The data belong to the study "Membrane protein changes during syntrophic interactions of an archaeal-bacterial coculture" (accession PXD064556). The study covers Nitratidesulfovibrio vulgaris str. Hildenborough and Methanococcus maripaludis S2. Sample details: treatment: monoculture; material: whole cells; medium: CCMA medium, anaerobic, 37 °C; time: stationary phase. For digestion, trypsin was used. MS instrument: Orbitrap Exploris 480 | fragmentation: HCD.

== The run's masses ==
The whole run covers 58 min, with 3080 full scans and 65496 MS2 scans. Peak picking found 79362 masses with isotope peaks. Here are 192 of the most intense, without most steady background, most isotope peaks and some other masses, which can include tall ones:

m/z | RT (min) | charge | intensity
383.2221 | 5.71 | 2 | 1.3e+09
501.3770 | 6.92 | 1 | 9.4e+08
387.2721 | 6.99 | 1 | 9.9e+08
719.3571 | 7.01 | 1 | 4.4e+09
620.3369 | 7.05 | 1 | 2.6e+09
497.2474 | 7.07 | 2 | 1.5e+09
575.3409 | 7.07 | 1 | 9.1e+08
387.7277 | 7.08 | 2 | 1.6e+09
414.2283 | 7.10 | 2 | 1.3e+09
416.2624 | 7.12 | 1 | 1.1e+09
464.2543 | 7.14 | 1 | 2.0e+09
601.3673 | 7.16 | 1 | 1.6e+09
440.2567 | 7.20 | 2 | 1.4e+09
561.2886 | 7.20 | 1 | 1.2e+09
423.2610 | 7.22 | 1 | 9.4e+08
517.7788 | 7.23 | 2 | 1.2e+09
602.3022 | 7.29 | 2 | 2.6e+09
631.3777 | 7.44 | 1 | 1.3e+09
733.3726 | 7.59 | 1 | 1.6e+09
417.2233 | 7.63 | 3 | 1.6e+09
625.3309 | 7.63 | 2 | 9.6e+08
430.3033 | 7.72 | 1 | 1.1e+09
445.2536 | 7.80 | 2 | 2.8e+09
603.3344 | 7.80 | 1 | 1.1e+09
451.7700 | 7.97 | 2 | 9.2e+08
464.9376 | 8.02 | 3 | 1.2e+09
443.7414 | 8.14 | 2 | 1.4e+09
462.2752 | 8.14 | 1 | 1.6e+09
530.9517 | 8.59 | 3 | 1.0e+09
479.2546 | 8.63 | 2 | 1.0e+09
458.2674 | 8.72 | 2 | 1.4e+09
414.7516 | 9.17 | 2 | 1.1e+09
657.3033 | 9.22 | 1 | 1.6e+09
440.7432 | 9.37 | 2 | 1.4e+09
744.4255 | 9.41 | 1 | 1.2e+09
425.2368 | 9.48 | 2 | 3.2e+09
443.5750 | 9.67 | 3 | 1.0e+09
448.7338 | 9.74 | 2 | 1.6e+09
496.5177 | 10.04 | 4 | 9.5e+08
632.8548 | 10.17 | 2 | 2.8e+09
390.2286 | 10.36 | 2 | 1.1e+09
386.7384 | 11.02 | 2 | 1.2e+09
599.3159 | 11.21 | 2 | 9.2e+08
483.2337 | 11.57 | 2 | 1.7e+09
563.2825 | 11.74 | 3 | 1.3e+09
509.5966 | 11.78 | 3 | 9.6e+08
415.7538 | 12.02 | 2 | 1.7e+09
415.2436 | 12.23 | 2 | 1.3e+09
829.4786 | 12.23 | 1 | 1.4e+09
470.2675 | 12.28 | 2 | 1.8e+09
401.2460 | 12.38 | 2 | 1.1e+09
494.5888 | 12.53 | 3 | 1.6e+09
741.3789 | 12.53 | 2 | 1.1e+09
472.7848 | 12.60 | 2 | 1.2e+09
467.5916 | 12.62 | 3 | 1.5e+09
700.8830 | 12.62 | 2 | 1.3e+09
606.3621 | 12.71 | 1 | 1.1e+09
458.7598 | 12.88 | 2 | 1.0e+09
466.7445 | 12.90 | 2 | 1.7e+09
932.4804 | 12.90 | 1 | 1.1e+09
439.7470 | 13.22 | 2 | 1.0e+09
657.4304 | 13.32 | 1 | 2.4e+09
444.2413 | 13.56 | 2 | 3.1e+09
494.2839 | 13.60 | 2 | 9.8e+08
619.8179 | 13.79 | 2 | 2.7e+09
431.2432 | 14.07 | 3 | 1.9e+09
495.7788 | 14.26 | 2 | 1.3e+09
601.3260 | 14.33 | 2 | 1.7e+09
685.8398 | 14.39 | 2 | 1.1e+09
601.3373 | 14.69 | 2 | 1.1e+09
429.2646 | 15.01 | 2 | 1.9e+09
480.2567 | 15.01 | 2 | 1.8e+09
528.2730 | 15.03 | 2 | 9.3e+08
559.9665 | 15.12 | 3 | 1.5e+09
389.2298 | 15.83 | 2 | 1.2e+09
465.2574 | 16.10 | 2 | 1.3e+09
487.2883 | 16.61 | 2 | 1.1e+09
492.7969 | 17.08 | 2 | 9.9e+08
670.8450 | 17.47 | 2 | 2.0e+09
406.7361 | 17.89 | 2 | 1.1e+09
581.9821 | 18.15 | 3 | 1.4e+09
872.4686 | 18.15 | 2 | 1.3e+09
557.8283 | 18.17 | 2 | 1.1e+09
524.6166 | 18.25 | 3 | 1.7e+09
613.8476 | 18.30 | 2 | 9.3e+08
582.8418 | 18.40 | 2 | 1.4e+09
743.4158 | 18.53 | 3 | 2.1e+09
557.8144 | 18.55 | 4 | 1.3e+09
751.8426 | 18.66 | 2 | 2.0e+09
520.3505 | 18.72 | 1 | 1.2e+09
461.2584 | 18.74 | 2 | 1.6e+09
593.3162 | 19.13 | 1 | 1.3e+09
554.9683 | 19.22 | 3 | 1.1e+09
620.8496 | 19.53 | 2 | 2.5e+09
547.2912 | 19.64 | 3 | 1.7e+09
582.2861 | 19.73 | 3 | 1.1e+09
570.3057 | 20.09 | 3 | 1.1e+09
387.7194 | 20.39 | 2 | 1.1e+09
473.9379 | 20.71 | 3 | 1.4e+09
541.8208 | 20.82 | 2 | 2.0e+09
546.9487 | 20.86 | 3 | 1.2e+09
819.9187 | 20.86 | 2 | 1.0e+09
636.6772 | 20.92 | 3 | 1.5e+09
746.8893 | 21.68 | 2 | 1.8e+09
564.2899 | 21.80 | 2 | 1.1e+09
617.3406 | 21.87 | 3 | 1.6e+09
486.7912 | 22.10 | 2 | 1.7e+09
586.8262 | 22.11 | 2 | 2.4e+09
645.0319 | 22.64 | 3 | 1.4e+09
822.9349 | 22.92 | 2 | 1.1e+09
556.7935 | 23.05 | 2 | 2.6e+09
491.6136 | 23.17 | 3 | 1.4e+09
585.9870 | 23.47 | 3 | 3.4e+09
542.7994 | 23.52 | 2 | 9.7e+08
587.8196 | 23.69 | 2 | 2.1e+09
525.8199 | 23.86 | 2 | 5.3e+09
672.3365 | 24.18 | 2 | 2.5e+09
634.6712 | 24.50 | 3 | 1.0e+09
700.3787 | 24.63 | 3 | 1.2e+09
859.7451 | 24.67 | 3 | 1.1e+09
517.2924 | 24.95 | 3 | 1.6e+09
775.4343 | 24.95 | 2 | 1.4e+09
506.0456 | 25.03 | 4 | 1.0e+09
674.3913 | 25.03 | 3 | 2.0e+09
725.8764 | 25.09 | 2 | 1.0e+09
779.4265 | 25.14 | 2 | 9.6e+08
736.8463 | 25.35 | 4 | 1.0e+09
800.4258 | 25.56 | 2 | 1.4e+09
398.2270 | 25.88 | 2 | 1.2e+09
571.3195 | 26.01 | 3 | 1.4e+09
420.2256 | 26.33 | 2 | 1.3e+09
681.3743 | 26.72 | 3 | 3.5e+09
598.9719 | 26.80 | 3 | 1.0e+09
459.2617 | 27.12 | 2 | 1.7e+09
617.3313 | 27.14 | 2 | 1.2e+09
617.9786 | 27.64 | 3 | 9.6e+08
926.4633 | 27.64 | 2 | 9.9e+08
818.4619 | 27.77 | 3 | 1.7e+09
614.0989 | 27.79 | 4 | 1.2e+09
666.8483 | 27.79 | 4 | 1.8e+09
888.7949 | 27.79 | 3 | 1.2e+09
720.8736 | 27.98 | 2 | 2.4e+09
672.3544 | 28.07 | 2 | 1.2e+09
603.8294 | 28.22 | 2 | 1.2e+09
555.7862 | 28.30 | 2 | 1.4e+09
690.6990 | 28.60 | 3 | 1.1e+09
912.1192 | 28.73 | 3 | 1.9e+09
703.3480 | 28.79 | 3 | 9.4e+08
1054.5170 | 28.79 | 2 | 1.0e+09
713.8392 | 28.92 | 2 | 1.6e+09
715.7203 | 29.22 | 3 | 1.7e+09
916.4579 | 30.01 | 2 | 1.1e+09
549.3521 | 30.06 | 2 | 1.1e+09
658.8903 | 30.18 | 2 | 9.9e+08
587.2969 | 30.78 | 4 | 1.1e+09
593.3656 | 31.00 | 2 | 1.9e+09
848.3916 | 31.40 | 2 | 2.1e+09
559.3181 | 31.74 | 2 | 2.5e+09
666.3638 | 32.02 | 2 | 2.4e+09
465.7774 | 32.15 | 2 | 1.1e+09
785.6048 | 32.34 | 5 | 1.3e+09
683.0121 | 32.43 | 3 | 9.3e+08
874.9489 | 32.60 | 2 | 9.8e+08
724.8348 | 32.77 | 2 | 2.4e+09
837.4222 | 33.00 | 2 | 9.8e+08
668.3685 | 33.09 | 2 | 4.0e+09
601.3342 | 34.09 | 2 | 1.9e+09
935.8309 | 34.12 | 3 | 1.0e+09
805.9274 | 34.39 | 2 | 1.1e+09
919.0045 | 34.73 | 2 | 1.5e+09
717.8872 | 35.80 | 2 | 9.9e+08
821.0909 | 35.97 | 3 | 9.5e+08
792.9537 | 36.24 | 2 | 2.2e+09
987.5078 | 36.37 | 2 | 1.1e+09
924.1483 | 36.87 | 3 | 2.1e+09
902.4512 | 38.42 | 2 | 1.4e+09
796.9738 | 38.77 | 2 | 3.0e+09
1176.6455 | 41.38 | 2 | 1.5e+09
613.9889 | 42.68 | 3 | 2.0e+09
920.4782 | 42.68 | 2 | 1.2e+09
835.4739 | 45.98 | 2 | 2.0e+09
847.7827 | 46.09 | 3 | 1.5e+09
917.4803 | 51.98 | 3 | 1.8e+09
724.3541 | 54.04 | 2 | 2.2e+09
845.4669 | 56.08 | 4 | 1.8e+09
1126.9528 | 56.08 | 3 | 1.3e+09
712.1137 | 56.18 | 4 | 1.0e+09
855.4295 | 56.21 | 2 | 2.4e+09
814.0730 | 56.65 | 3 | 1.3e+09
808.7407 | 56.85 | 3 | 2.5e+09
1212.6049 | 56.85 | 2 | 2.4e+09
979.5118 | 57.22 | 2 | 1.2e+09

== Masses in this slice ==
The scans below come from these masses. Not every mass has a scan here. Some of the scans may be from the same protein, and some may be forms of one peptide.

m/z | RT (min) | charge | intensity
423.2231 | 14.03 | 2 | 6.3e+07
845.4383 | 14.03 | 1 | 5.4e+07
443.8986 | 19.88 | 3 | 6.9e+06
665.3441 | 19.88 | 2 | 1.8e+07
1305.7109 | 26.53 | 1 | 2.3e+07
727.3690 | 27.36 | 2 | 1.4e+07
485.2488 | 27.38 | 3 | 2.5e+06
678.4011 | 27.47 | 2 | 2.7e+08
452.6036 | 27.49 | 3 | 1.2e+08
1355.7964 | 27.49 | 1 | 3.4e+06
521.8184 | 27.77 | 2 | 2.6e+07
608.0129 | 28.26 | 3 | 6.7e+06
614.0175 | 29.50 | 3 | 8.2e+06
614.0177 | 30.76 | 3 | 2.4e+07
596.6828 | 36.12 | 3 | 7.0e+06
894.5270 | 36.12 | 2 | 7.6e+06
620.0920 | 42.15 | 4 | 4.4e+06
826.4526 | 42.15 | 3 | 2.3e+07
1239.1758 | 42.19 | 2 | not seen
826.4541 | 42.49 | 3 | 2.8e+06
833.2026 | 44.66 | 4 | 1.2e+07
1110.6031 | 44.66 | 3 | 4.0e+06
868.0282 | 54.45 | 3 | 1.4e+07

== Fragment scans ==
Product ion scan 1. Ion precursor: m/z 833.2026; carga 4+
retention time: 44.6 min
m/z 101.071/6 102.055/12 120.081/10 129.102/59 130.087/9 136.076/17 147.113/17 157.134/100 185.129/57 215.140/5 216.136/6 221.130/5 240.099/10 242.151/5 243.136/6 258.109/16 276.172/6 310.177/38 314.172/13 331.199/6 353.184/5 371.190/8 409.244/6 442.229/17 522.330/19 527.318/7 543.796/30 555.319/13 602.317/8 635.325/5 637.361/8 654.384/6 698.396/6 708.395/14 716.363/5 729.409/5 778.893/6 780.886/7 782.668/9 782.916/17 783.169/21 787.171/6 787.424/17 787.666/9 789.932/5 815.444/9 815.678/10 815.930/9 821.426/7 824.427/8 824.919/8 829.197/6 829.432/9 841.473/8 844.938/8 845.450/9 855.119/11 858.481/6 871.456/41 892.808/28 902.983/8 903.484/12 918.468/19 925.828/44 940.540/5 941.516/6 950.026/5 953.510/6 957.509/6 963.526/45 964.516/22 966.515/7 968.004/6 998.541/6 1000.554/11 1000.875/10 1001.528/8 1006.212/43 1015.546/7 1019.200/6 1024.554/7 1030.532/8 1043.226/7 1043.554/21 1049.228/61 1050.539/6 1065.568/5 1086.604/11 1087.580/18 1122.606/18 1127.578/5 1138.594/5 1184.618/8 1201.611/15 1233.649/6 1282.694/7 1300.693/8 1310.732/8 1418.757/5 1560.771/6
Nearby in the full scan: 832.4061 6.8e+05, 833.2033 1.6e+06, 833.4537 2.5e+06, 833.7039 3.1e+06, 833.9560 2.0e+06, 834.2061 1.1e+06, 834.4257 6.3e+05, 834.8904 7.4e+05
Matches:
#1 ALEQLVLTREELVFKEMVDSKYADLVYK (0.99)
Source protein: Argininosuccinate synthase (argG, P61527)
Marked peaks: 147.113 -> y1, 310.177 -> y2, 409.244 -> y3, 522.330 -> y4, 637.361 -> y5, 708.395 -> y6, 871.456 -> y7, 543.796 -> y9^2+, 1201.611 -> y10, 1300.693 -> y11, 716.363 -> y12^2+, 1560.771 -> y13, 780.886 -> y13^2+, 844.938 -> y14^2+, 918.468 -> y15^2+, 968.004 -> y16^2+, 1024.554 -> y17^2+, 821.426 -> y20^3+, 855.119 -> y21^3+, 892.808 -> y22^3+, 925.828 -> y23^3+, 963.526 -> y24^3+, 1006.212 -> y25^3+, 1049.228 -> y26^3+, 787.171 -> y26^4+, 815.444 -> y27^4+, 185.129 -> b2, 314.172 -> b3, 442.229 -> b4, 555.319 -> b5, 654.384 -> b6, 1282.694 -> b11, 698.396 -> b12^2+, 950.026 -> b16^2+, 1015.546 -> b17^2+, 1122.606 -> b19^2+, 129.102 -> y1-18, 130.087 -> y1-17, 941.516 -> b16-17^2+, 157.134 -> a2, 527.318 -> a5, 215.140 -> int(LT), 216.136 -> int(SK), 240.099 -> int(EQ-18), 242.151 -> int(QL), 243.136 -> int(LE), 258.109 -> int(EQ), 276.172 -> int(FK), 101.071 -> imm. Q, 102.055 -> imm. E, 120.081 -> imm. F, 136.076 -> imm. Y, 787.424 -> y26^4+ M+1

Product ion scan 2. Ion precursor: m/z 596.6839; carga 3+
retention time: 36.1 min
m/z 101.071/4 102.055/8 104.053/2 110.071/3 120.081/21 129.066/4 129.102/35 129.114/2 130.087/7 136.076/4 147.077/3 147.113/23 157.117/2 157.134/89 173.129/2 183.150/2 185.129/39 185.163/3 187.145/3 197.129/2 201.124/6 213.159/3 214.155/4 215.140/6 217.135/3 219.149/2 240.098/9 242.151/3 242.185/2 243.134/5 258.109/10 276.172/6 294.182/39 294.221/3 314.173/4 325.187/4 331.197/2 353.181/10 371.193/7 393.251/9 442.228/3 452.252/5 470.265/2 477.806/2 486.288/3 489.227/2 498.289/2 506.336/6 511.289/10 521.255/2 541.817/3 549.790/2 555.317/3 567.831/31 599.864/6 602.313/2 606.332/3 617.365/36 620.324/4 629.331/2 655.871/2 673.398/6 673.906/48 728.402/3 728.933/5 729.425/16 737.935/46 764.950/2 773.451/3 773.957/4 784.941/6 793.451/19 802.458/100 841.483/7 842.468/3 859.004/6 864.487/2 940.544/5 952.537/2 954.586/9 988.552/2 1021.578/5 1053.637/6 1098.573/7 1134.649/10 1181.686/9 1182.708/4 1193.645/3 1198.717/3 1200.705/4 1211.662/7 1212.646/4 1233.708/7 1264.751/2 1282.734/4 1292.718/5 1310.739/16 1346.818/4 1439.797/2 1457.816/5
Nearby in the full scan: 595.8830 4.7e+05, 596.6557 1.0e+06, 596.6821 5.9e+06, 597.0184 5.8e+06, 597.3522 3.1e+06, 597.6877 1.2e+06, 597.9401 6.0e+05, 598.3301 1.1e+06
Matches:
#1 ALEQLVLTREELVFK (0.50)
#2 ALEQLVLTREEIVFK (0.50)
Mass alone cannot separate the I and L versions.
Source protein: Argininosuccinate synthase (argG, P61527)
Marked peaks for the first candidate: 147.113 -> y1, 294.182 -> y2, 393.251 -> y3, 197.129 -> y3^2+, 506.336 -> y4, 1021.578 -> y8, 511.289 -> y8^2+, 1134.649 -> y9, 567.831 -> y9^2+, 1233.708 -> y10, 617.365 -> y10^2+, 1346.818 -> y11, 673.906 -> y11^2+, 737.935 -> y12^2+, 802.458 -> y13^2+, 859.004 -> y14^2+, 185.129 -> b2, 314.173 -> b3, 442.228 -> b4, 555.317 -> b5, 129.102 -> y1-18, 130.087 -> y1-17, 276.172 -> y2-18, 452.252 -> y7-17^2+, 728.933 -> y12-18^2+, 729.425 -> y12-17^2+, 793.451 -> y13-18^2+, 157.134 -> a2, 187.145 -> int(LT-28), 213.159 -> int(LV), 214.155 -> int(QL-28), 215.140 -> int(LT), 240.098 -> int(EQ-18), 242.151 -> int(QL), 243.134 -> int(LE), 258.109 -> int(EQ), 353.181 -> int(LEQ-18), 371.193 -> int(LEQ), 470.265 -> int(EQLV), 101.071 -> imm. Q, 102.055 -> imm. E, 120.081 -> imm. F, 129.114 -> imm. R

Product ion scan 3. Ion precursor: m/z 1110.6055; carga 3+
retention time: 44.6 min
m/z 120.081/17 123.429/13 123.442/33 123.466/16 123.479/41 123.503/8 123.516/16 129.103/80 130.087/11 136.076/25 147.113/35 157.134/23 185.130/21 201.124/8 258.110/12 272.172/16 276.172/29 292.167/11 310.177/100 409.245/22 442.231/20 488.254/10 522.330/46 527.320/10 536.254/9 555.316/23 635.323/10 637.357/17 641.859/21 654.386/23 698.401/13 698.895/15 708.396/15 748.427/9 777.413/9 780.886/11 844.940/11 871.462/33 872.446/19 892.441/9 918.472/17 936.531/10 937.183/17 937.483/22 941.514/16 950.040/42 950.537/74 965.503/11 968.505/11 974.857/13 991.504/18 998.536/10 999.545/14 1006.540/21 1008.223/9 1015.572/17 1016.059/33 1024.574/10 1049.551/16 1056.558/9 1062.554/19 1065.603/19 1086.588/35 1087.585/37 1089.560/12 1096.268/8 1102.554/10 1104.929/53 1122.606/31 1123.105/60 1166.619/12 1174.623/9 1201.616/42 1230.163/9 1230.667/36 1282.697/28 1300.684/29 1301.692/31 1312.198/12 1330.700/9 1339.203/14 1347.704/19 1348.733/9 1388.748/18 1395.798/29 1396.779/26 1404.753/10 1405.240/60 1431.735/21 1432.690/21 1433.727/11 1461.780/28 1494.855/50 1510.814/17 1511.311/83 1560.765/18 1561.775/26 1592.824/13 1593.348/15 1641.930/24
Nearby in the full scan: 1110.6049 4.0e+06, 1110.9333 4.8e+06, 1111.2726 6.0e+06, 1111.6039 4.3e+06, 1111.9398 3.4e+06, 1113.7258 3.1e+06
The same neutral mass as scan 1, in a different charge state and at about the same time. Shared peaks include scan 1's y6, y7, y10, y11, y13, y13^2+, y14^2+ and y15^2+.
Matches:
#1 ALEQLVLTREELVFKEMVDSKYADLVYK (0.99)
Source protein: Argininosuccinate synthase (argG, P61527)
Marked peaks: 147.113 -> y1, 310.177 -> y2, 409.245 -> y3, 522.330 -> y4, 637.357 -> y5, 708.396 -> y6, 871.462 -> y7, 999.545 -> y8, 1086.588 -> y9, 1201.616 -> y10, 1300.684 -> y11, 1431.735 -> y12, 1560.765 -> y13, 780.886 -> y13^2+, 844.940 -> y14^2+, 918.472 -> y15^2+, 185.130 -> b2, 442.231 -> b4, 555.316 -> b5, 654.386 -> b6, 1282.697 -> b11, 641.859 -> b11^2+, 1395.798 -> b12, 698.401 -> b12^2+, 1494.855 -> b13, 1641.930 -> b14, 950.040 -> b16^2+, 1015.572 -> b17^2+, 1122.606 -> b19^2+, 1230.163 -> b21^2+, 1404.753 -> b24^2+, 1510.814 -> b26^2+, 129.103 -> y1-18, 130.087 -> y1-17, 292.167 -> y2-18, 941.514 -> b16-17^2+, 1006.540 -> b17-18^2+, 157.134 -> a2, 527.320 -> a5, 1104.929 -> prec-17^3+, 258.110 -> int(EQ), 276.172 -> int(FK), 488.254 -> int(KEMV), 536.254 -> int(FKEM), 120.081 -> imm. F, 136.076 -> imm. Y, 950.537 -> b16^2+ M+1, 1087.585 -> y9 M+1, 1123.105 -> b19^2+ M+1, 1301.692 -> y11 M+1, 1561.775 -> y13 M+1

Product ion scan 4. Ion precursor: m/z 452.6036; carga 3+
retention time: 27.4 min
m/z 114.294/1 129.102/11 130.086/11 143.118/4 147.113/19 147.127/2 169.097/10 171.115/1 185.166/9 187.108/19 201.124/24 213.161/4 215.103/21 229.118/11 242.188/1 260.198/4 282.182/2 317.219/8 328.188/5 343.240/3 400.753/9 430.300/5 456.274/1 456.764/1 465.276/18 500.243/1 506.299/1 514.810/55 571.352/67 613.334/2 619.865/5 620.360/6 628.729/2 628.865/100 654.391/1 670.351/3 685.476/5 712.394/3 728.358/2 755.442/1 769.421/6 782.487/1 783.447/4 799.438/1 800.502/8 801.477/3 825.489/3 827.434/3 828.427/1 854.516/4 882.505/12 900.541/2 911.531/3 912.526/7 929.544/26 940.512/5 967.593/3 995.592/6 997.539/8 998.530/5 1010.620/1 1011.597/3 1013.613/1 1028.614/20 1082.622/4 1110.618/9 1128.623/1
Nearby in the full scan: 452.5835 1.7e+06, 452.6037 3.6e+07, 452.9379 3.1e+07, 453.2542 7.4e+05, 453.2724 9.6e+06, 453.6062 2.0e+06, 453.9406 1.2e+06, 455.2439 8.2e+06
Matches:
#1 VDIVEDRVLGLK (0.99)
Source protein: Argininosuccinate synthase (argG, P61527)
Marked peaks: 147.113 -> y1, 260.198 -> y2, 317.219 -> y3, 430.300 -> y4, 685.476 -> y6, 343.240 -> y6^2+, 800.502 -> y7, 400.753 -> y7^2+, 929.544 -> y8, 465.276 -> y8^2+, 1028.614 -> y9, 514.810 -> y9^2+, 571.352 -> y10^2+, 628.865 -> y11^2+, 215.103 -> b2, 328.188 -> b3, 827.434 -> b7, 129.102 -> y1-18, 130.086 -> y1-17, 242.188 -> y2-18, 782.487 -> y7-18, 911.531 -> y8-18, 456.274 -> y8-18^2+, 456.764 -> y8-17^2+, 506.299 -> y9-17^2+, 619.865 -> y11-18^2+, 187.108 -> a2, 143.118 -> int(LG-28), 171.115 -> int(LG), 185.166 -> int(IV-28), 201.124 -> int(DI-28), 213.161 -> int(IV), 229.118 -> int(DI)

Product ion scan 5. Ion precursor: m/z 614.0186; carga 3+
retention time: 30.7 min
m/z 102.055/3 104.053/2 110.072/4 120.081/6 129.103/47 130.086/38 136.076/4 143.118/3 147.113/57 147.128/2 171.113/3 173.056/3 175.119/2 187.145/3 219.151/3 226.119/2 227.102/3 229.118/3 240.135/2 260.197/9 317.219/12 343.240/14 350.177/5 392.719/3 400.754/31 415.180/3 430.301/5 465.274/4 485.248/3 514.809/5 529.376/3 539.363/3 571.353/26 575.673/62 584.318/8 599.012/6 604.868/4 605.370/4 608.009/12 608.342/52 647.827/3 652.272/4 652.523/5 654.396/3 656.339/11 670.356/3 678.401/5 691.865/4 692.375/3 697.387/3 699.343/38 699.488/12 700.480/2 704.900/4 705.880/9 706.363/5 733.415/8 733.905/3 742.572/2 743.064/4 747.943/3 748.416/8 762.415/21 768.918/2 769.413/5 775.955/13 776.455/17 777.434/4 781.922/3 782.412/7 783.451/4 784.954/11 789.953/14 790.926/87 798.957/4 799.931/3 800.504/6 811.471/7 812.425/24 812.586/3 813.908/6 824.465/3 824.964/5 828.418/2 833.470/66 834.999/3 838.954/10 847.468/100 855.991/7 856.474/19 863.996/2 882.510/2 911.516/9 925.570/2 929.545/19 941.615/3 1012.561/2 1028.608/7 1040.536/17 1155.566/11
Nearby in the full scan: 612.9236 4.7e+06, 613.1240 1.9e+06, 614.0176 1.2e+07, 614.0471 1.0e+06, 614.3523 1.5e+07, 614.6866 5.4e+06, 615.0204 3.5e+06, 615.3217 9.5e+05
Relative to scan 4, the neutral mass is about 484.25 Da heavier. Shared peaks include scan 4's y6^2+, y7, y7^2+, y8, y8^2+, y9, y9^2+ and y10^2+. Shifted by that mass: that scan's b2 to 699.343 (b7 here), b3 to 812.425 (b8 here).
Matches:
#1 N[+0.9840]GVGRVDIVEDRVLGLK (0.90)
Source protein: Argininosuccinate synthase (argG, P61527)
Marked peaks: 147.113 -> y1, 260.197 -> y2, 317.219 -> y3, 430.301 -> y4, 529.376 -> y5, 343.240 -> y6^2+, 800.504 -> y7, 400.754 -> y7^2+, 929.545 -> y8, 465.274 -> y8^2+, 1028.608 -> y9, 514.809 -> y9^2+, 571.353 -> y10^2+, 678.401 -> y12^2+, 784.954 -> y14^2+, 575.673 -> y16^3+, 173.056 -> b2, 485.248 -> b5, 584.318 -> b6, 699.343 -> b7, 350.177 -> b7^2+, 812.425 -> b8, 1040.536 -> b10, 1155.566 -> b11, 656.339 -> b12^2+, 705.880 -> b13^2+, 762.415 -> b14^2+, 790.926 -> b15^2+, 847.468 -> b16^2+, 129.103 -> y1-18, 130.086 -> y1-17, 747.943 -> y13-17^2+, 775.955 -> y14-18^2+, 776.455 -> y14-17^2+, 647.827 -> b12-17^2+, 781.922 -> b15-18^2+, 782.412 -> b15-17^2+, 838.954 -> b16-17^2+, 608.009 -> prec-18^3+, 608.342 -> prec-17^3+, 143.118 -> int(LG-28), 171.113 -> int(LG), 229.118 -> int(DI), 102.055 -> imm. E

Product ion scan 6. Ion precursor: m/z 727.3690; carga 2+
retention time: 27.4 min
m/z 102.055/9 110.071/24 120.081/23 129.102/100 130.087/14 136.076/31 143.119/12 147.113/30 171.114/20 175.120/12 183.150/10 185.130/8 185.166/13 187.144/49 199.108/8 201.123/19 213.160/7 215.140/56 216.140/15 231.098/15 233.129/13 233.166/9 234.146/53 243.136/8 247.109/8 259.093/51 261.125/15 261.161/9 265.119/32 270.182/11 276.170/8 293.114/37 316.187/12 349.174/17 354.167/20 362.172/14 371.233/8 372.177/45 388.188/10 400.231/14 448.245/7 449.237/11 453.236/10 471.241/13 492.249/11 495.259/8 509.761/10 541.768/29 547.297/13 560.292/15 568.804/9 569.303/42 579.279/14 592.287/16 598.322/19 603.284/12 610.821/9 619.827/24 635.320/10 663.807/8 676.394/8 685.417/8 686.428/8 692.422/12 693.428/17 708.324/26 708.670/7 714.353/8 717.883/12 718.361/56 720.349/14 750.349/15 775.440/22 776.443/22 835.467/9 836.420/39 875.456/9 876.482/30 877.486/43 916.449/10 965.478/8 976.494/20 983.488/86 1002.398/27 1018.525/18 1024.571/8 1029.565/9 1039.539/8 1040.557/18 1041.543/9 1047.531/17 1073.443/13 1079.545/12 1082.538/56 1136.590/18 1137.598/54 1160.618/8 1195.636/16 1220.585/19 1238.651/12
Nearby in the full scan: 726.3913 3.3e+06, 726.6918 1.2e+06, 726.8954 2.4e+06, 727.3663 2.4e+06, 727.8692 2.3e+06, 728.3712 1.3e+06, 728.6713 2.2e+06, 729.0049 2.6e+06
Matches:
#1 EELVFKEMVDSK (0.99)
Source protein: Argininosuccinate synthase (argG, P61527)
Marked peaks: 147.113 -> y1, 234.146 -> y2, 349.174 -> y3, 448.245 -> y4, 579.279 -> y5, 708.324 -> y6, 836.420 -> y7, 983.488 -> y8, 492.249 -> y8^2+, 1082.538 -> y9, 1195.636 -> y10, 598.322 -> y10^2+, 259.093 -> b2, 372.177 -> b3, 471.241 -> b4, 875.456 -> b7, 1220.585 -> b10, 129.102 -> y1-18, 130.087 -> y1-17, 965.478 -> y8-18, 354.167 -> b3-18, 453.236 -> b4-18, 102.055 -> a1, 231.098 -> a2, 718.361 -> prec-18^2+, 120.081 -> imm. F

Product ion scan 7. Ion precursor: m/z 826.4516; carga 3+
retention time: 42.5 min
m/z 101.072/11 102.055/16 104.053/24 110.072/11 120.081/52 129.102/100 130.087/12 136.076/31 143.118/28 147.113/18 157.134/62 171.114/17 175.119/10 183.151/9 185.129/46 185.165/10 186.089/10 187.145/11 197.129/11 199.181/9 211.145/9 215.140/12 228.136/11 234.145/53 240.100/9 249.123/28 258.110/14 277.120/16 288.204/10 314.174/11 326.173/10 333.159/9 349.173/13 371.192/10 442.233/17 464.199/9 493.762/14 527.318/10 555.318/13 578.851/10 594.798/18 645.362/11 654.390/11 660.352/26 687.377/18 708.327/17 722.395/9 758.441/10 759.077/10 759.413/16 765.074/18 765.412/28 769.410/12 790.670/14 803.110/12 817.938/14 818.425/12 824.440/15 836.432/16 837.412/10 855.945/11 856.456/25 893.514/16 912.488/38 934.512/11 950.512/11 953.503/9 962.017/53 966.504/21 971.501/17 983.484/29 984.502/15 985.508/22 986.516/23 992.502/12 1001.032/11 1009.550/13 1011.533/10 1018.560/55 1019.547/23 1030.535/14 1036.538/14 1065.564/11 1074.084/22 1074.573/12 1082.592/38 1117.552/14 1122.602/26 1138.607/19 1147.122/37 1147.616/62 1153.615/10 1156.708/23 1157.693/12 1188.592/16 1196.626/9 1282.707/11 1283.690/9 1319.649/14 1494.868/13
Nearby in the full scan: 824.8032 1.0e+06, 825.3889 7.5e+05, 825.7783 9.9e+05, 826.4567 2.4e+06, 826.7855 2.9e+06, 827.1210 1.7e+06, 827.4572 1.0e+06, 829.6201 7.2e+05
Against scan 1, the neutral mass is about 852.45 Da lighter. Shared peaks include scan 1's b2, b3, b4, b5, b6, b11, b19^2+ and y1. Moved by the same mass, divided by the ion's charge: that scan's y13 to 708.327 (y6 here), y26^3+ to 765.074 (y19^3+ here).
Matches:
#1 ALEQLVLTREELVFKEMVDSK (0.99)
Source protein: Argininosuccinate synthase (argG, P61527)
Marked peaks: 147.113 -> y1, 234.145 -> y2, 349.173 -> y3, 708.327 -> y6, 836.432 -> y7, 983.484 -> y8, 855.945 -> y14^2+, 912.488 -> y15^2+, 962.017 -> y16^2+, 1018.560 -> y17^2+, 1082.592 -> y18^2+, 1147.122 -> y19^2+, 765.074 -> y19^3+, 185.129 -> b2, 314.174 -> b3, 442.233 -> b4, 555.318 -> b5, 654.390 -> b6, 1282.707 -> b11, 1494.868 -> b13, 1122.602 -> b19^2+, 129.102 -> y1-18, 130.087 -> y1-17, 818.425 -> y7-18, 953.503 -> y16-17^2+, 1009.550 -> y17-18^2+, 1074.084 -> y18-17^2+, 1138.607 -> y19-17^2+, 157.134 -> a2, 527.318 -> a5, 371.192 -> int(LEQ), 101.072 -> imm. Q, 102.055 -> imm. E, 104.053 -> imm. M, 120.081 -> imm. F, 765.412 -> y19^3+ M+1, 1147.616 -> y19^2+ M+1

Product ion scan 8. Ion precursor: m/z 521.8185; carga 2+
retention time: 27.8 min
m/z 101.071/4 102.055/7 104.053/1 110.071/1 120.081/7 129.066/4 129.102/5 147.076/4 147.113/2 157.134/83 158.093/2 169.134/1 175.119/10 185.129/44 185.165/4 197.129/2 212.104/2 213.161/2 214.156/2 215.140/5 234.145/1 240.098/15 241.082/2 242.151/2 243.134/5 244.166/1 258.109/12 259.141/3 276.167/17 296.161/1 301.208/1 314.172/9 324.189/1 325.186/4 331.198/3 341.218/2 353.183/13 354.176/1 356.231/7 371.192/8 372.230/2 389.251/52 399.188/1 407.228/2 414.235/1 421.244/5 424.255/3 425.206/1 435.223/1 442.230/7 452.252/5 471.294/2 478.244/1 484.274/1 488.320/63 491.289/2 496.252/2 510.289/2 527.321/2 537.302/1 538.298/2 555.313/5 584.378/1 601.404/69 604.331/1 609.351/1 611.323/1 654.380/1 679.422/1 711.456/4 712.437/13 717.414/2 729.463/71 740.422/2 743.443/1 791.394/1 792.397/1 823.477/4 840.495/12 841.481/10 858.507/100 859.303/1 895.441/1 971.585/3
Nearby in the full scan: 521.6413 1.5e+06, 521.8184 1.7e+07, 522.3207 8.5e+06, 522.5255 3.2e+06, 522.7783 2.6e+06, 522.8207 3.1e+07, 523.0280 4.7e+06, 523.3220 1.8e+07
Relative to scan 7, this peptide measures about 1434.71 Da lighter. The peaks in common include scan 7's b2, b3, b4, b5 and b6. Moved by the same mass, divided by the ion's charge: that scan's y17^2+ to 301.208 (y5^2+ here).
Matches:
#1 ALEQLVLTR (0.99)
Source protein: Argininosuccinate synthase (argG, P61527)
Marked peaks: 175.119 -> y1, 276.167 -> y2, 389.251 -> y3, 488.320 -> y4, 601.404 -> y5, 301.208 -> y5^2+, 729.463 -> y6, 858.507 -> y7, 971.585 -> y8, 185.129 -> b2, 314.172 -> b3, 442.230 -> b4, 555.313 -> b5, 654.380 -> b6, 158.093 -> y1-17, 259.141 -> y2-17, 471.294 -> y4-17, 584.378 -> y5-17, 711.456 -> y6-18, 712.437 -> y6-17, 356.231 -> y6-18^2+, 840.495 -> y7-18, 841.481 -> y7-17, 421.244 -> y7-17^2+, 296.161 -> b3-18, 425.206 -> b4-17, 537.302 -> b5-18, 157.134 -> a2, 414.235 -> a4, 527.321 -> a5, 185.165 -> int(LV-28), 197.129 -> int(LT-18), 213.161 -> int(LV), 214.156 -> int(QL-28), 215.140 -> int(LT), 240.098 -> int(EQ-18), 242.151 -> int(QL), 243.134 -> int(LE), 258.109 -> int(EQ), 341.218 -> int(QLV), 353.183 -> int(LEQ-18), 371.192 -> int(LEQ), 484.274 -> int(LEQL), 101.071 -> imm. Q, 102.055 -> imm. E

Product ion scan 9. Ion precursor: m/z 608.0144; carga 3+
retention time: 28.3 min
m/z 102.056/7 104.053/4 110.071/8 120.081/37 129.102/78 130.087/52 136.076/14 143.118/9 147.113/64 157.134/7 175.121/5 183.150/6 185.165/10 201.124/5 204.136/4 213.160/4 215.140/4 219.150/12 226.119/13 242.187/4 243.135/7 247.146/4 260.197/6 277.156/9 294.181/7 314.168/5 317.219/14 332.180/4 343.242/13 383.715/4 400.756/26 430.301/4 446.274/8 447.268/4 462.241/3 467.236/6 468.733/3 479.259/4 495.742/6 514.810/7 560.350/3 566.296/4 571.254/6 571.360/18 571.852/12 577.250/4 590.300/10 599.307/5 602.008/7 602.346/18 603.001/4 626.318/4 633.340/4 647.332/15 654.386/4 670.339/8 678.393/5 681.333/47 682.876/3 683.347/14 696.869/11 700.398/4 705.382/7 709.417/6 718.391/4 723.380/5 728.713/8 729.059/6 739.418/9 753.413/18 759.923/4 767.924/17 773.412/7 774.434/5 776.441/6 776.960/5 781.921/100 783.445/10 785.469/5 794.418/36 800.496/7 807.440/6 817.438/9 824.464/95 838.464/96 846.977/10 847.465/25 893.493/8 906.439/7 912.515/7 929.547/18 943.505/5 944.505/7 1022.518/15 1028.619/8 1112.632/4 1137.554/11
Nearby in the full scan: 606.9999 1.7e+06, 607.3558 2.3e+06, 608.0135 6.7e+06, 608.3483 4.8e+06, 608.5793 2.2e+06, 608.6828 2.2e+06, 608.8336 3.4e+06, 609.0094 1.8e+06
Against scan 5, the neutral mass is about 18.01 Da lighter. Shared peaks include scan 5's y6^2+, y7, y7^2+, y8, y9, y9^2+, y10^2+ and y12^2+. Shifted by that mass: that scan's b5 to 467.236, b6 to 566.296, b7 to 681.333, b8 to 794.418, b10 to 1022.518.
Matches:
#1 N[-17.0265]GVGRVDIVEDRVLGLK (0.55)
Source protein: Argininosuccinate synthase (argG, P61527), if the peptide is right
Marked peaks: 147.113 -> y1, 260.197 -> y2, 317.219 -> y3, 430.301 -> y4, 343.242 -> y6^2+, 800.496 -> y7, 400.756 -> y7^2+, 929.547 -> y8, 1028.619 -> y9, 514.810 -> y9^2+, 571.360 -> y10^2+, 678.393 -> y12^2+, 467.236 -> b5, 566.296 -> b6, 681.333 -> b7, 794.418 -> b8, 893.493 -> b9, 1022.518 -> b10, 1137.554 -> b11, 647.332 -> b12^2+, 696.869 -> b13^2+, 753.413 -> b14^2+, 781.921 -> b15^2+, 838.464 -> b16^2+, 129.102 -> y1-18, 130.087 -> y1-17, 242.187 -> y2-18, 912.515 -> y8-17, 776.441 -> y14-17^2+, 773.412 -> b15-17^2+, 226.119 -> a3, 602.008 -> prec-18^3+, 602.346 -> prec-17^3+, 185.165 -> int(IV-28), 213.160 -> int(IV), 102.056 -> imm. E

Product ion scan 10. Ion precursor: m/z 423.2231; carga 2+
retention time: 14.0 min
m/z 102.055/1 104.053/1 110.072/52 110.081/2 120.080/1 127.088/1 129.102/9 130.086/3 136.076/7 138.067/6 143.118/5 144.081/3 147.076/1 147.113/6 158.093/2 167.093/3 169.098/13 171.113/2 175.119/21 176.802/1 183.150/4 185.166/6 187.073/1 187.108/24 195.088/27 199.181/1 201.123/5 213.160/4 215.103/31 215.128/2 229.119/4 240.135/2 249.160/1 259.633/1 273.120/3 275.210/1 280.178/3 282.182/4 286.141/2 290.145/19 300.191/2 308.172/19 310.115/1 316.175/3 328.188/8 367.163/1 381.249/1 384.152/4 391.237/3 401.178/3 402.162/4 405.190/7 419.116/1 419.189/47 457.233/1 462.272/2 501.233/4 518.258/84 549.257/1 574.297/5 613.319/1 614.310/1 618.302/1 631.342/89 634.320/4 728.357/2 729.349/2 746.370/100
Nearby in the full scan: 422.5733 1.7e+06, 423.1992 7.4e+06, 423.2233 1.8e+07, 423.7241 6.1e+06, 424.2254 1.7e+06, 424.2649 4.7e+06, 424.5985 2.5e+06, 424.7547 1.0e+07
Relative to scan 4, the neutral mass is about 510.36 Da lighter. Shared peaks include scan 4's b2 and b3. Moved by the same mass, divided by the ion's charge: that scan's y6 to 175.119 (y1 here), y7 to 290.145 (y2 here), y8 to 419.189 (y3 here), y9 to 518.258 (y4 here), y9^2+ to 259.633 (y4^2+ here).
Matches:
#1 VDIVEDR (0.99)
Source protein: Argininosuccinate synthase (argG, P61527)
Marked peaks: 175.119 -> y1, 290.145 -> y2, 419.189 -> y3, 518.258 -> y4, 259.633 -> y4^2+, 631.342 -> y5, 316.175 -> y5^2+, 746.370 -> y6, 215.103 -> b2, 328.188 -> b3, 158.093 -> y1-17, 273.120 -> y2-17, 401.178 -> y3-18, 402.162 -> y3-17, 501.233 -> y4-17, 614.310 -> y5-17, 728.357 -> y6-18, 729.349 -> y6-17, 187.108 -> a2, 300.191 -> a3, 185.166 -> int(IV-28), 201.123 -> int(DI-28), 213.160 -> int(IV), 229.119 -> int(DI), 457.233 -> int(DIVE), 102.055 -> imm. E

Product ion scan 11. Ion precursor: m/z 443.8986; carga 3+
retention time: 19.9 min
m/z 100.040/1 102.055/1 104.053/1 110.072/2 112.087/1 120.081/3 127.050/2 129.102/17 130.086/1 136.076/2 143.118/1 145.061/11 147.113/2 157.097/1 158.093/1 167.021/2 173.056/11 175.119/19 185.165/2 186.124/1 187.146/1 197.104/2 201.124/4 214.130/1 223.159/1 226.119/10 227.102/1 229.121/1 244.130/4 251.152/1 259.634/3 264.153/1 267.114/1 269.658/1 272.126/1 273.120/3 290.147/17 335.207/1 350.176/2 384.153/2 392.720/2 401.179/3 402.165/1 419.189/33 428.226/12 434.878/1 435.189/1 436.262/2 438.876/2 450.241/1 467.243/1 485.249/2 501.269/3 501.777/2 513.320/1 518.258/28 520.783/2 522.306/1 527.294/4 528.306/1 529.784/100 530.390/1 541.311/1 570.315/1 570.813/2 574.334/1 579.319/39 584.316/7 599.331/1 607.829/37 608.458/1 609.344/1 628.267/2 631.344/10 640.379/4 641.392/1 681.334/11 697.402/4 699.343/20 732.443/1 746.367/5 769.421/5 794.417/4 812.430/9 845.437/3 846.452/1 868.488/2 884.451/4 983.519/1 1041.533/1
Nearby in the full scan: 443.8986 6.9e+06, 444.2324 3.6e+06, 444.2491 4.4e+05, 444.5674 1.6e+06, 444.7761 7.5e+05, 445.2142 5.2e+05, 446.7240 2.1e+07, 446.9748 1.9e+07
Relative to scan 5, the neutral mass is about 510.36 Da lighter. Shared peaks include scan 5's b2, b5, b6, b7, b7^2+ and b8. Shifted by that mass, divided by the ion's charge: that scan's y7 to 290.147 (y2 here), y8 to 419.189 (y3 here), y9 to 518.258 (y4 here), y9^2+ to 259.634 (y4^2+ here), y14^2+ to 529.784 (y9^2+ here).
Matches:
#1 N[+0.9840]GVGRVDIVEDR (0.99)
Source protein: Argininosuccinate synthase (argG, P61527)
Marked peaks: 175.119 -> y1, 290.147 -> y2, 419.189 -> y3, 518.258 -> y4, 259.634 -> y4^2+, 631.344 -> y5, 746.367 -> y6, 845.437 -> y7, 501.269 -> y8^2+, 529.784 -> y9^2+, 579.319 -> y10^2+, 607.829 -> y11^2+, 173.056 -> b2, 272.126 -> b3, 485.249 -> b5, 584.316 -> b6, 699.343 -> b7, 350.176 -> b7^2+, 812.430 -> b8, 158.093 -> y1-17, 273.120 -> y2-17, 401.179 -> y3-18, 402.165 -> y3-17, 1041.533 -> y9-17, 520.783 -> y9-18^2+, 570.315 -> y10-18^2+, 681.334 -> b7-18, 794.417 -> b8-18, 145.061 -> a2, 244.130 -> a3, 129.102 -> int(GV-28), 157.097 -> int(GV), 201.124 -> int(DI-28), 214.130 -> int(GR), 229.121 -> int(DI), 428.226 -> int(GRVD), 102.055 -> imm. E, 112.087 -> imm. R-17

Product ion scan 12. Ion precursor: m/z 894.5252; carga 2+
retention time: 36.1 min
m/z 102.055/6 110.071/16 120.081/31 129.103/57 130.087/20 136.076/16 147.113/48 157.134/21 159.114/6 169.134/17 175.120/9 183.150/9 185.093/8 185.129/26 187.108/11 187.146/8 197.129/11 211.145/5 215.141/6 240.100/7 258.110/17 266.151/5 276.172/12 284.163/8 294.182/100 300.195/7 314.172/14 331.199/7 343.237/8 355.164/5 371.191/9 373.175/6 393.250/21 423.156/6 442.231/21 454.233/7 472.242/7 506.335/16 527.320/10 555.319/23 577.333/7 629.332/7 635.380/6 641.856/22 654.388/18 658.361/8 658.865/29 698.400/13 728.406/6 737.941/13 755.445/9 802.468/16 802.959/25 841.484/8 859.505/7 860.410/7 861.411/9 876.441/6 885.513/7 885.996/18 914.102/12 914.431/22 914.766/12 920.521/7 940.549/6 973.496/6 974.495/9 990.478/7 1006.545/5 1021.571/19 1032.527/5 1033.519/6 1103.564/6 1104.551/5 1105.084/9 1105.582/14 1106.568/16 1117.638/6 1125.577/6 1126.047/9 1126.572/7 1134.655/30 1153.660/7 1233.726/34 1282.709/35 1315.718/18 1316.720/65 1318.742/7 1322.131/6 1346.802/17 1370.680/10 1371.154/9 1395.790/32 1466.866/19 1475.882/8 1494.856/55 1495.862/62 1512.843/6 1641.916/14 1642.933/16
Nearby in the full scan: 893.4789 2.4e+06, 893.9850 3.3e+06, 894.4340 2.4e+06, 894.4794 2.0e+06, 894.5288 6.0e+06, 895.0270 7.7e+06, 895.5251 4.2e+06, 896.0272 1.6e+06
Matches:
#1 ALEQLVLTREELVFK (0.50)
#2 ALEQLVLTREEIVFK (0.50)
Mass alone cannot separate the I and L versions.
Source protein: Argininosuccinate synthase (argG, P61527)
Marked peaks for the first candidate: 147.113 -> y1, 294.182 -> y2, 393.250 -> y3, 506.335 -> y4, 635.380 -> y5, 920.521 -> y7, 1021.571 -> y8, 1134.655 -> y9, 1233.726 -> y10, 1346.802 -> y11, 737.941 -> y12^2+, 185.129 -> b2, 314.172 -> b3, 442.231 -> b4, 555.319 -> b5, 654.388 -> b6, 1153.660 -> b10, 577.333 -> b10^2+, 1282.709 -> b11, 641.856 -> b11^2+, 1395.790 -> b12, 698.400 -> b12^2+, 1494.856 -> b13, 1641.916 -> b14, 129.103 -> y1-18, 130.087 -> y1-17, 276.172 -> y2-18, 1117.638 -> y9-17, 157.134 -> a2, 527.320 -> a5, 1466.866 -> a13, 885.513 -> prec-18^2+, 187.146 -> int(LT-28), 197.129 -> int(LT-18), 215.141 -> int(LT), 240.100 -> int(EQ-18), 258.110 -> int(EQ), 371.191 -> int(LEQ), 102.055 -> imm. E, 120.081 -> imm. F, 1495.862 -> b13 M+1
Further peaks fit a co-eluting peptide: TSSPVPIEEYVELPVK (2+, m/z 893.98): 343.237 -> y3, 373.175 -> b4, 472.242 -> b5, 1105.582 -> y9, 1315.718 -> y11

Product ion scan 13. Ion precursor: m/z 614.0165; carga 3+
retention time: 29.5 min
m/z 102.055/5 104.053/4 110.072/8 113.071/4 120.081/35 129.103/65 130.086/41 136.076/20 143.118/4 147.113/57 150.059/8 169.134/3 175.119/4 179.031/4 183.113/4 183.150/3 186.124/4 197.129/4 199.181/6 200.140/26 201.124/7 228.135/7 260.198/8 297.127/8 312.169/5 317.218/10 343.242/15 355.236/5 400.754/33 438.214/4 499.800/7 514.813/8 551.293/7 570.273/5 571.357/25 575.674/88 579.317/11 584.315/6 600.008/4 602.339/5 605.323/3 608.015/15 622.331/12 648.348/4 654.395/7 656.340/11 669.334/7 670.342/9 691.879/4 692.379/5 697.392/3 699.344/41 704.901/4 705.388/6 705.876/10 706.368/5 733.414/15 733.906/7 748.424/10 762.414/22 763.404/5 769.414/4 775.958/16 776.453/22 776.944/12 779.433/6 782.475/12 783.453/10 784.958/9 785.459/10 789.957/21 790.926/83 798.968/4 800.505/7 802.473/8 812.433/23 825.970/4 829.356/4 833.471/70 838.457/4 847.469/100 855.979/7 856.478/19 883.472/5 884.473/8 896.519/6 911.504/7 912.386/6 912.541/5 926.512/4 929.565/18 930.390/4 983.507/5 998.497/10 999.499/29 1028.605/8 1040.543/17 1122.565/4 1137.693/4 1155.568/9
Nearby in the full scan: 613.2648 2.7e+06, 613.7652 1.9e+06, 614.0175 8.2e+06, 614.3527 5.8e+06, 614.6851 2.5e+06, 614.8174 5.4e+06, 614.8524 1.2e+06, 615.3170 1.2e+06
Same precursor as scan 5. Recurring here: that scan's y6^2+, y7, y7^2+, y9, y9^2+, y10^2+, y14^2+ and y16^3+.
Matches:
#1 N[+0.9840]GVGRVDIVEDRVLGLK (0.90)
Source protein: Argininosuccinate synthase (argG, P61527)
Marked peaks: 147.113 -> y1, 260.198 -> y2, 317.218 -> y3, 343.242 -> y6^2+, 800.505 -> y7, 400.754 -> y7^2+, 1028.605 -> y9, 514.813 -> y9^2+, 571.357 -> y10^2+, 784.958 -> y14^2+, 575.674 -> y16^3+, 584.315 -> b6, 699.344 -> b7, 812.433 -> b8, 911.504 -> b9, 1040.543 -> b10, 1155.568 -> b11, 656.340 -> b12^2+, 705.876 -> b13^2+, 762.414 -> b14^2+, 790.926 -> b15^2+, 847.469 -> b16^2+, 129.103 -> y1-18, 130.086 -> y1-17, 775.958 -> y14-18^2+, 776.453 -> y14-17^2+, 838.457 -> b16-18^2+, 608.015 -> prec-18^3+, 102.055 -> imm. E, 785.459 -> y14^2+ M+1

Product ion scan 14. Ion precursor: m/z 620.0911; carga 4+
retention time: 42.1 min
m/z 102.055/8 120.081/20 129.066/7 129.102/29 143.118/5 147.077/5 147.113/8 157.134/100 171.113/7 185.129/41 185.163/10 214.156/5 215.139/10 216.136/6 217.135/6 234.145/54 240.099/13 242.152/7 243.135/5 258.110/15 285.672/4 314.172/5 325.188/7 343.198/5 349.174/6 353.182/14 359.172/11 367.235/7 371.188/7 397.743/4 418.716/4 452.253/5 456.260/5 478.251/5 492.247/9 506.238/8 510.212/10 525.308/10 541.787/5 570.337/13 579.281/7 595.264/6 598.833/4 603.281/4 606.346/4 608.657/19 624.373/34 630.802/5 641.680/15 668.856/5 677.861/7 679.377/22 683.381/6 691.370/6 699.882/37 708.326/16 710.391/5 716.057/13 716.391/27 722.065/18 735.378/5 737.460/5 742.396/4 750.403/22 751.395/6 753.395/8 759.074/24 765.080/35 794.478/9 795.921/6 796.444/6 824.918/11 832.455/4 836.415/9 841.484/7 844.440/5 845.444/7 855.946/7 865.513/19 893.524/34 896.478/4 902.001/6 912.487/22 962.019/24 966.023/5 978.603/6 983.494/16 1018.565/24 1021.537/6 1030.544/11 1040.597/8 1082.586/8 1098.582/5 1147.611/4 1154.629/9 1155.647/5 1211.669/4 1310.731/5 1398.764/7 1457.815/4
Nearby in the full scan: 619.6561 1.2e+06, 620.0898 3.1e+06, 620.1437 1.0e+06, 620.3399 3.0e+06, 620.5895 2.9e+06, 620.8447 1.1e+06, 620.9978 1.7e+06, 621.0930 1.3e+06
The same neutral mass as scan 7, in a different charge state and at about the same time. The peaks in common include that scan's y7, y8, y14^2+, y15^2+, y16^2+, y17^2+, y18^2+ and y19^3+.
Matches:
#1 ALEQLVLTREELVFKEMVDSK (0.99)
Source protein: Argininosuccinate synthase (argG, P61527)
Marked peaks: 147.113 -> y1, 234.145 -> y2, 349.174 -> y3, 579.281 -> y5, 708.326 -> y6, 836.415 -> y7, 418.716 -> y7^2+, 983.494 -> y8, 492.247 -> y8^2+, 541.787 -> y9^2+, 855.946 -> y14^2+, 912.487 -> y15^2+, 608.657 -> y15^3+, 962.019 -> y16^2+, 641.680 -> y16^3+, 1018.565 -> y17^2+, 679.377 -> y17^3+, 1082.586 -> y18^2+, 722.065 -> y18^3+, 765.080 -> y19^3+, 185.129 -> b2, 314.172 -> b3, 710.391 -> b18^3+, 129.102 -> y1-18, 216.136 -> y2-18, 157.134 -> a2, 214.156 -> int(QL-28), 215.139 -> int(LT), 240.099 -> int(EQ-18), 242.152 -> int(QL), 243.135 -> int(LE), 258.110 -> int(EQ), 102.055 -> imm. E, 120.081 -> imm. F

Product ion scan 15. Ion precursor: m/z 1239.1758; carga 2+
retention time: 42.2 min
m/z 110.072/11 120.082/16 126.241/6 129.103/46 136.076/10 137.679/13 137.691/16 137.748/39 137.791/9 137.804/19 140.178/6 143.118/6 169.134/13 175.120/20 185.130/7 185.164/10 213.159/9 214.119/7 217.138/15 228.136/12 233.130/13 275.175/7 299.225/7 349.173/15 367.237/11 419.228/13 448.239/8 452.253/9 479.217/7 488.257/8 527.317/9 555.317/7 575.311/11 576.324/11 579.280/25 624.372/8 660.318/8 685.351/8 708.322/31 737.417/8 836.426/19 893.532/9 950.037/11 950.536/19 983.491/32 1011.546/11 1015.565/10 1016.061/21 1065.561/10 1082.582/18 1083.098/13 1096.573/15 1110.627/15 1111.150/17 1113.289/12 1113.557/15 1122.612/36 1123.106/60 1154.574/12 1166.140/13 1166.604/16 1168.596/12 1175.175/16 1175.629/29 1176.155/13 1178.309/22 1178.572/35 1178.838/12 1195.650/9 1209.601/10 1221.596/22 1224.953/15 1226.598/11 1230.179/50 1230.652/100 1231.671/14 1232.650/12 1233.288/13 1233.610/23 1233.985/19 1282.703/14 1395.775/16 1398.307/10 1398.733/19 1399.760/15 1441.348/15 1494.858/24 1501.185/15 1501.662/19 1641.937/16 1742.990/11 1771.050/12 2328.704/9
The same neutral mass as scan 14, at another charge and at about the same time. Recurring here: scan 14's b2, y3, y5, y6, y7, y8 and y18^2+.
Matches:
#1 ALEQLVLTREELVFKEMVDSK (0.99)
Source protein: Argininosuccinate synthase (argG, P61527)
Marked peaks: 349.173 -> y3, 448.239 -> y4, 579.280 -> y5, 708.322 -> y6, 836.426 -> y7, 983.491 -> y8, 1195.650 -> y10, 1082.582 -> y18^2+, 185.130 -> b2, 555.317 -> b5, 1282.703 -> b11, 1395.775 -> b12, 1494.858 -> b13, 1641.937 -> b14, 950.037 -> b16^2+, 1015.565 -> b17^2+, 1122.612 -> b19^2+, 1166.140 -> b20^2+, 129.103 -> y1-18, 527.317 -> a5, 1230.179 -> prec-18^2+, 1230.652 -> prec-17^2+, 488.257 -> int(KEMV), 120.082 -> imm. F, 950.536 -> b16^2+ M+1, 1016.061 -> b17^2+ M+1, 1123.106 -> b19^2+ M+1

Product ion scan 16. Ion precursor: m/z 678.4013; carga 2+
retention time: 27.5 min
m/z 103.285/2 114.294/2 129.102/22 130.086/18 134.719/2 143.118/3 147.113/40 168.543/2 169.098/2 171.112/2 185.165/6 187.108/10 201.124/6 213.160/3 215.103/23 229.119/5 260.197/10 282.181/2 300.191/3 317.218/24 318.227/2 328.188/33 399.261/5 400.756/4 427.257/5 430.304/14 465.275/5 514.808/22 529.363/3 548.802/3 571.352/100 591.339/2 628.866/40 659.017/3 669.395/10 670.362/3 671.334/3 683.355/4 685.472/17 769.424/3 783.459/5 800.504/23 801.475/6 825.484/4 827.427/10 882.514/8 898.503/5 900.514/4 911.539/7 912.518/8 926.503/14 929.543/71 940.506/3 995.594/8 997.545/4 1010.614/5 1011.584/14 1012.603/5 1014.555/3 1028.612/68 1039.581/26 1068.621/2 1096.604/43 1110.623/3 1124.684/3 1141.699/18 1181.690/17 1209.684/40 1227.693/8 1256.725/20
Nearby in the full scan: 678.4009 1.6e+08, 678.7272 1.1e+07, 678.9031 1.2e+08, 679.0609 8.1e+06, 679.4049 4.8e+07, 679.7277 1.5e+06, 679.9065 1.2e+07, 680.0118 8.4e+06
Same neutral mass as scan 4, in a different charge state and at about the same time. Recurring here: scan 4's y7, y7^2+, y8, y8^2+, y9, y9^2+, y10^2+ and y11^2+.
Matches:
#1 VDIVEDRVLGLK (0.99)
Source protein: Argininosuccinate synthase (argG, P61527)
Marked peaks: 147.113 -> y1, 260.197 -> y2, 317.218 -> y3, 430.304 -> y4, 685.472 -> y6, 800.504 -> y7, 400.756 -> y7^2+, 929.543 -> y8, 465.275 -> y8^2+, 1028.612 -> y9, 514.808 -> y9^2+, 1141.699 -> y10, 571.352 -> y10^2+, 1256.725 -> y11, 628.866 -> y11^2+, 215.103 -> b2, 328.188 -> b3, 427.257 -> b4, 827.427 -> b7, 926.503 -> b8, 1039.581 -> b9, 1096.604 -> b10, 548.802 -> b10^2+, 1209.684 -> b11, 129.102 -> y1-18, 130.086 -> y1-17, 911.539 -> y8-18, 912.518 -> y8-17, 1011.584 -> y9-17, 187.108 -> a2, 300.191 -> a3, 399.261 -> a4, 898.503 -> a8, 1181.690 -> a11, 669.395 -> prec-18^2+, 143.118 -> int(LG-28), 171.112 -> int(LG), 185.165 -> int(IV-28), 201.124 -> int(DI-28), 213.160 -> int(IV), 229.119 -> int(DI)

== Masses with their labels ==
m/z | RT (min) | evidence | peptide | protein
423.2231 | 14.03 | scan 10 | VDIVEDR | argG
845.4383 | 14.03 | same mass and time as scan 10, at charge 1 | VDIVEDR | argG
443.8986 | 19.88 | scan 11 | N[+0.9840]GVGRVDIVEDR | argG
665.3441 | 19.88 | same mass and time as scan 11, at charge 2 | N[+0.9840]GVGRVDIVEDR | argG
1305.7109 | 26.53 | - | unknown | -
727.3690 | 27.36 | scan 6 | EELVFKEMVDSK | argG
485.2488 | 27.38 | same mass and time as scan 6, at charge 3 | EELVFKEMVDSK | argG
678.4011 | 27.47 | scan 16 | VDIVEDRVLGLK | argG
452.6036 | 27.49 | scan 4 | VDIVEDRVLGLK | argG
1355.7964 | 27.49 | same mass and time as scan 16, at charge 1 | VDIVEDRVLGLK | argG
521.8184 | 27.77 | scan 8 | ALEQLVLTR | argG
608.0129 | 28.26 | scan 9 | N[-17.0265]GVGRVDIVEDRVLGLK (uncertain) | argG, if the peptide is right
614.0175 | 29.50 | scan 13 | N[+0.9840]GVGRVDIVEDRVLGLK | argG
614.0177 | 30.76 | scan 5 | N[+0.9840]GVGRVDIVEDRVLGLK | argG
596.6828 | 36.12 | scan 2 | ALEQLVLTREELVFK (I or L uncertain) | argG
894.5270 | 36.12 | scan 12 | ALEQLVLTREELVFK (I or L uncertain) | argG
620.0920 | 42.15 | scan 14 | ALEQLVLTREELVFKEMVDSK | argG
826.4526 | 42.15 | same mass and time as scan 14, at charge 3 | ALEQLVLTREELVFKEMVDSK | argG
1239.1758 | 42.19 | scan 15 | ALEQLVLTREELVFKEMVDSK | argG
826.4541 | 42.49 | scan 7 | ALEQLVLTREELVFKEMVDSK | argG
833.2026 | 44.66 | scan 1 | ALEQLVLTREELVFKEMVDSKYADLVYK | argG
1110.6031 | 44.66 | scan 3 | ALEQLVLTREELVFKEMVDSKYADLVYK | argG
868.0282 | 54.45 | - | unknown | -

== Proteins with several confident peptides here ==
- Scans 1, 2, 3, 4, 5, 6, 7, 8, 10, 11, 12, 13, 14, 15 and 16: 9 peptides of Argininosuccinate synthase (argG, P61527). These scans cover residues 251-267 and 286-313 of its 397 residues. Scan 9 may belong here too.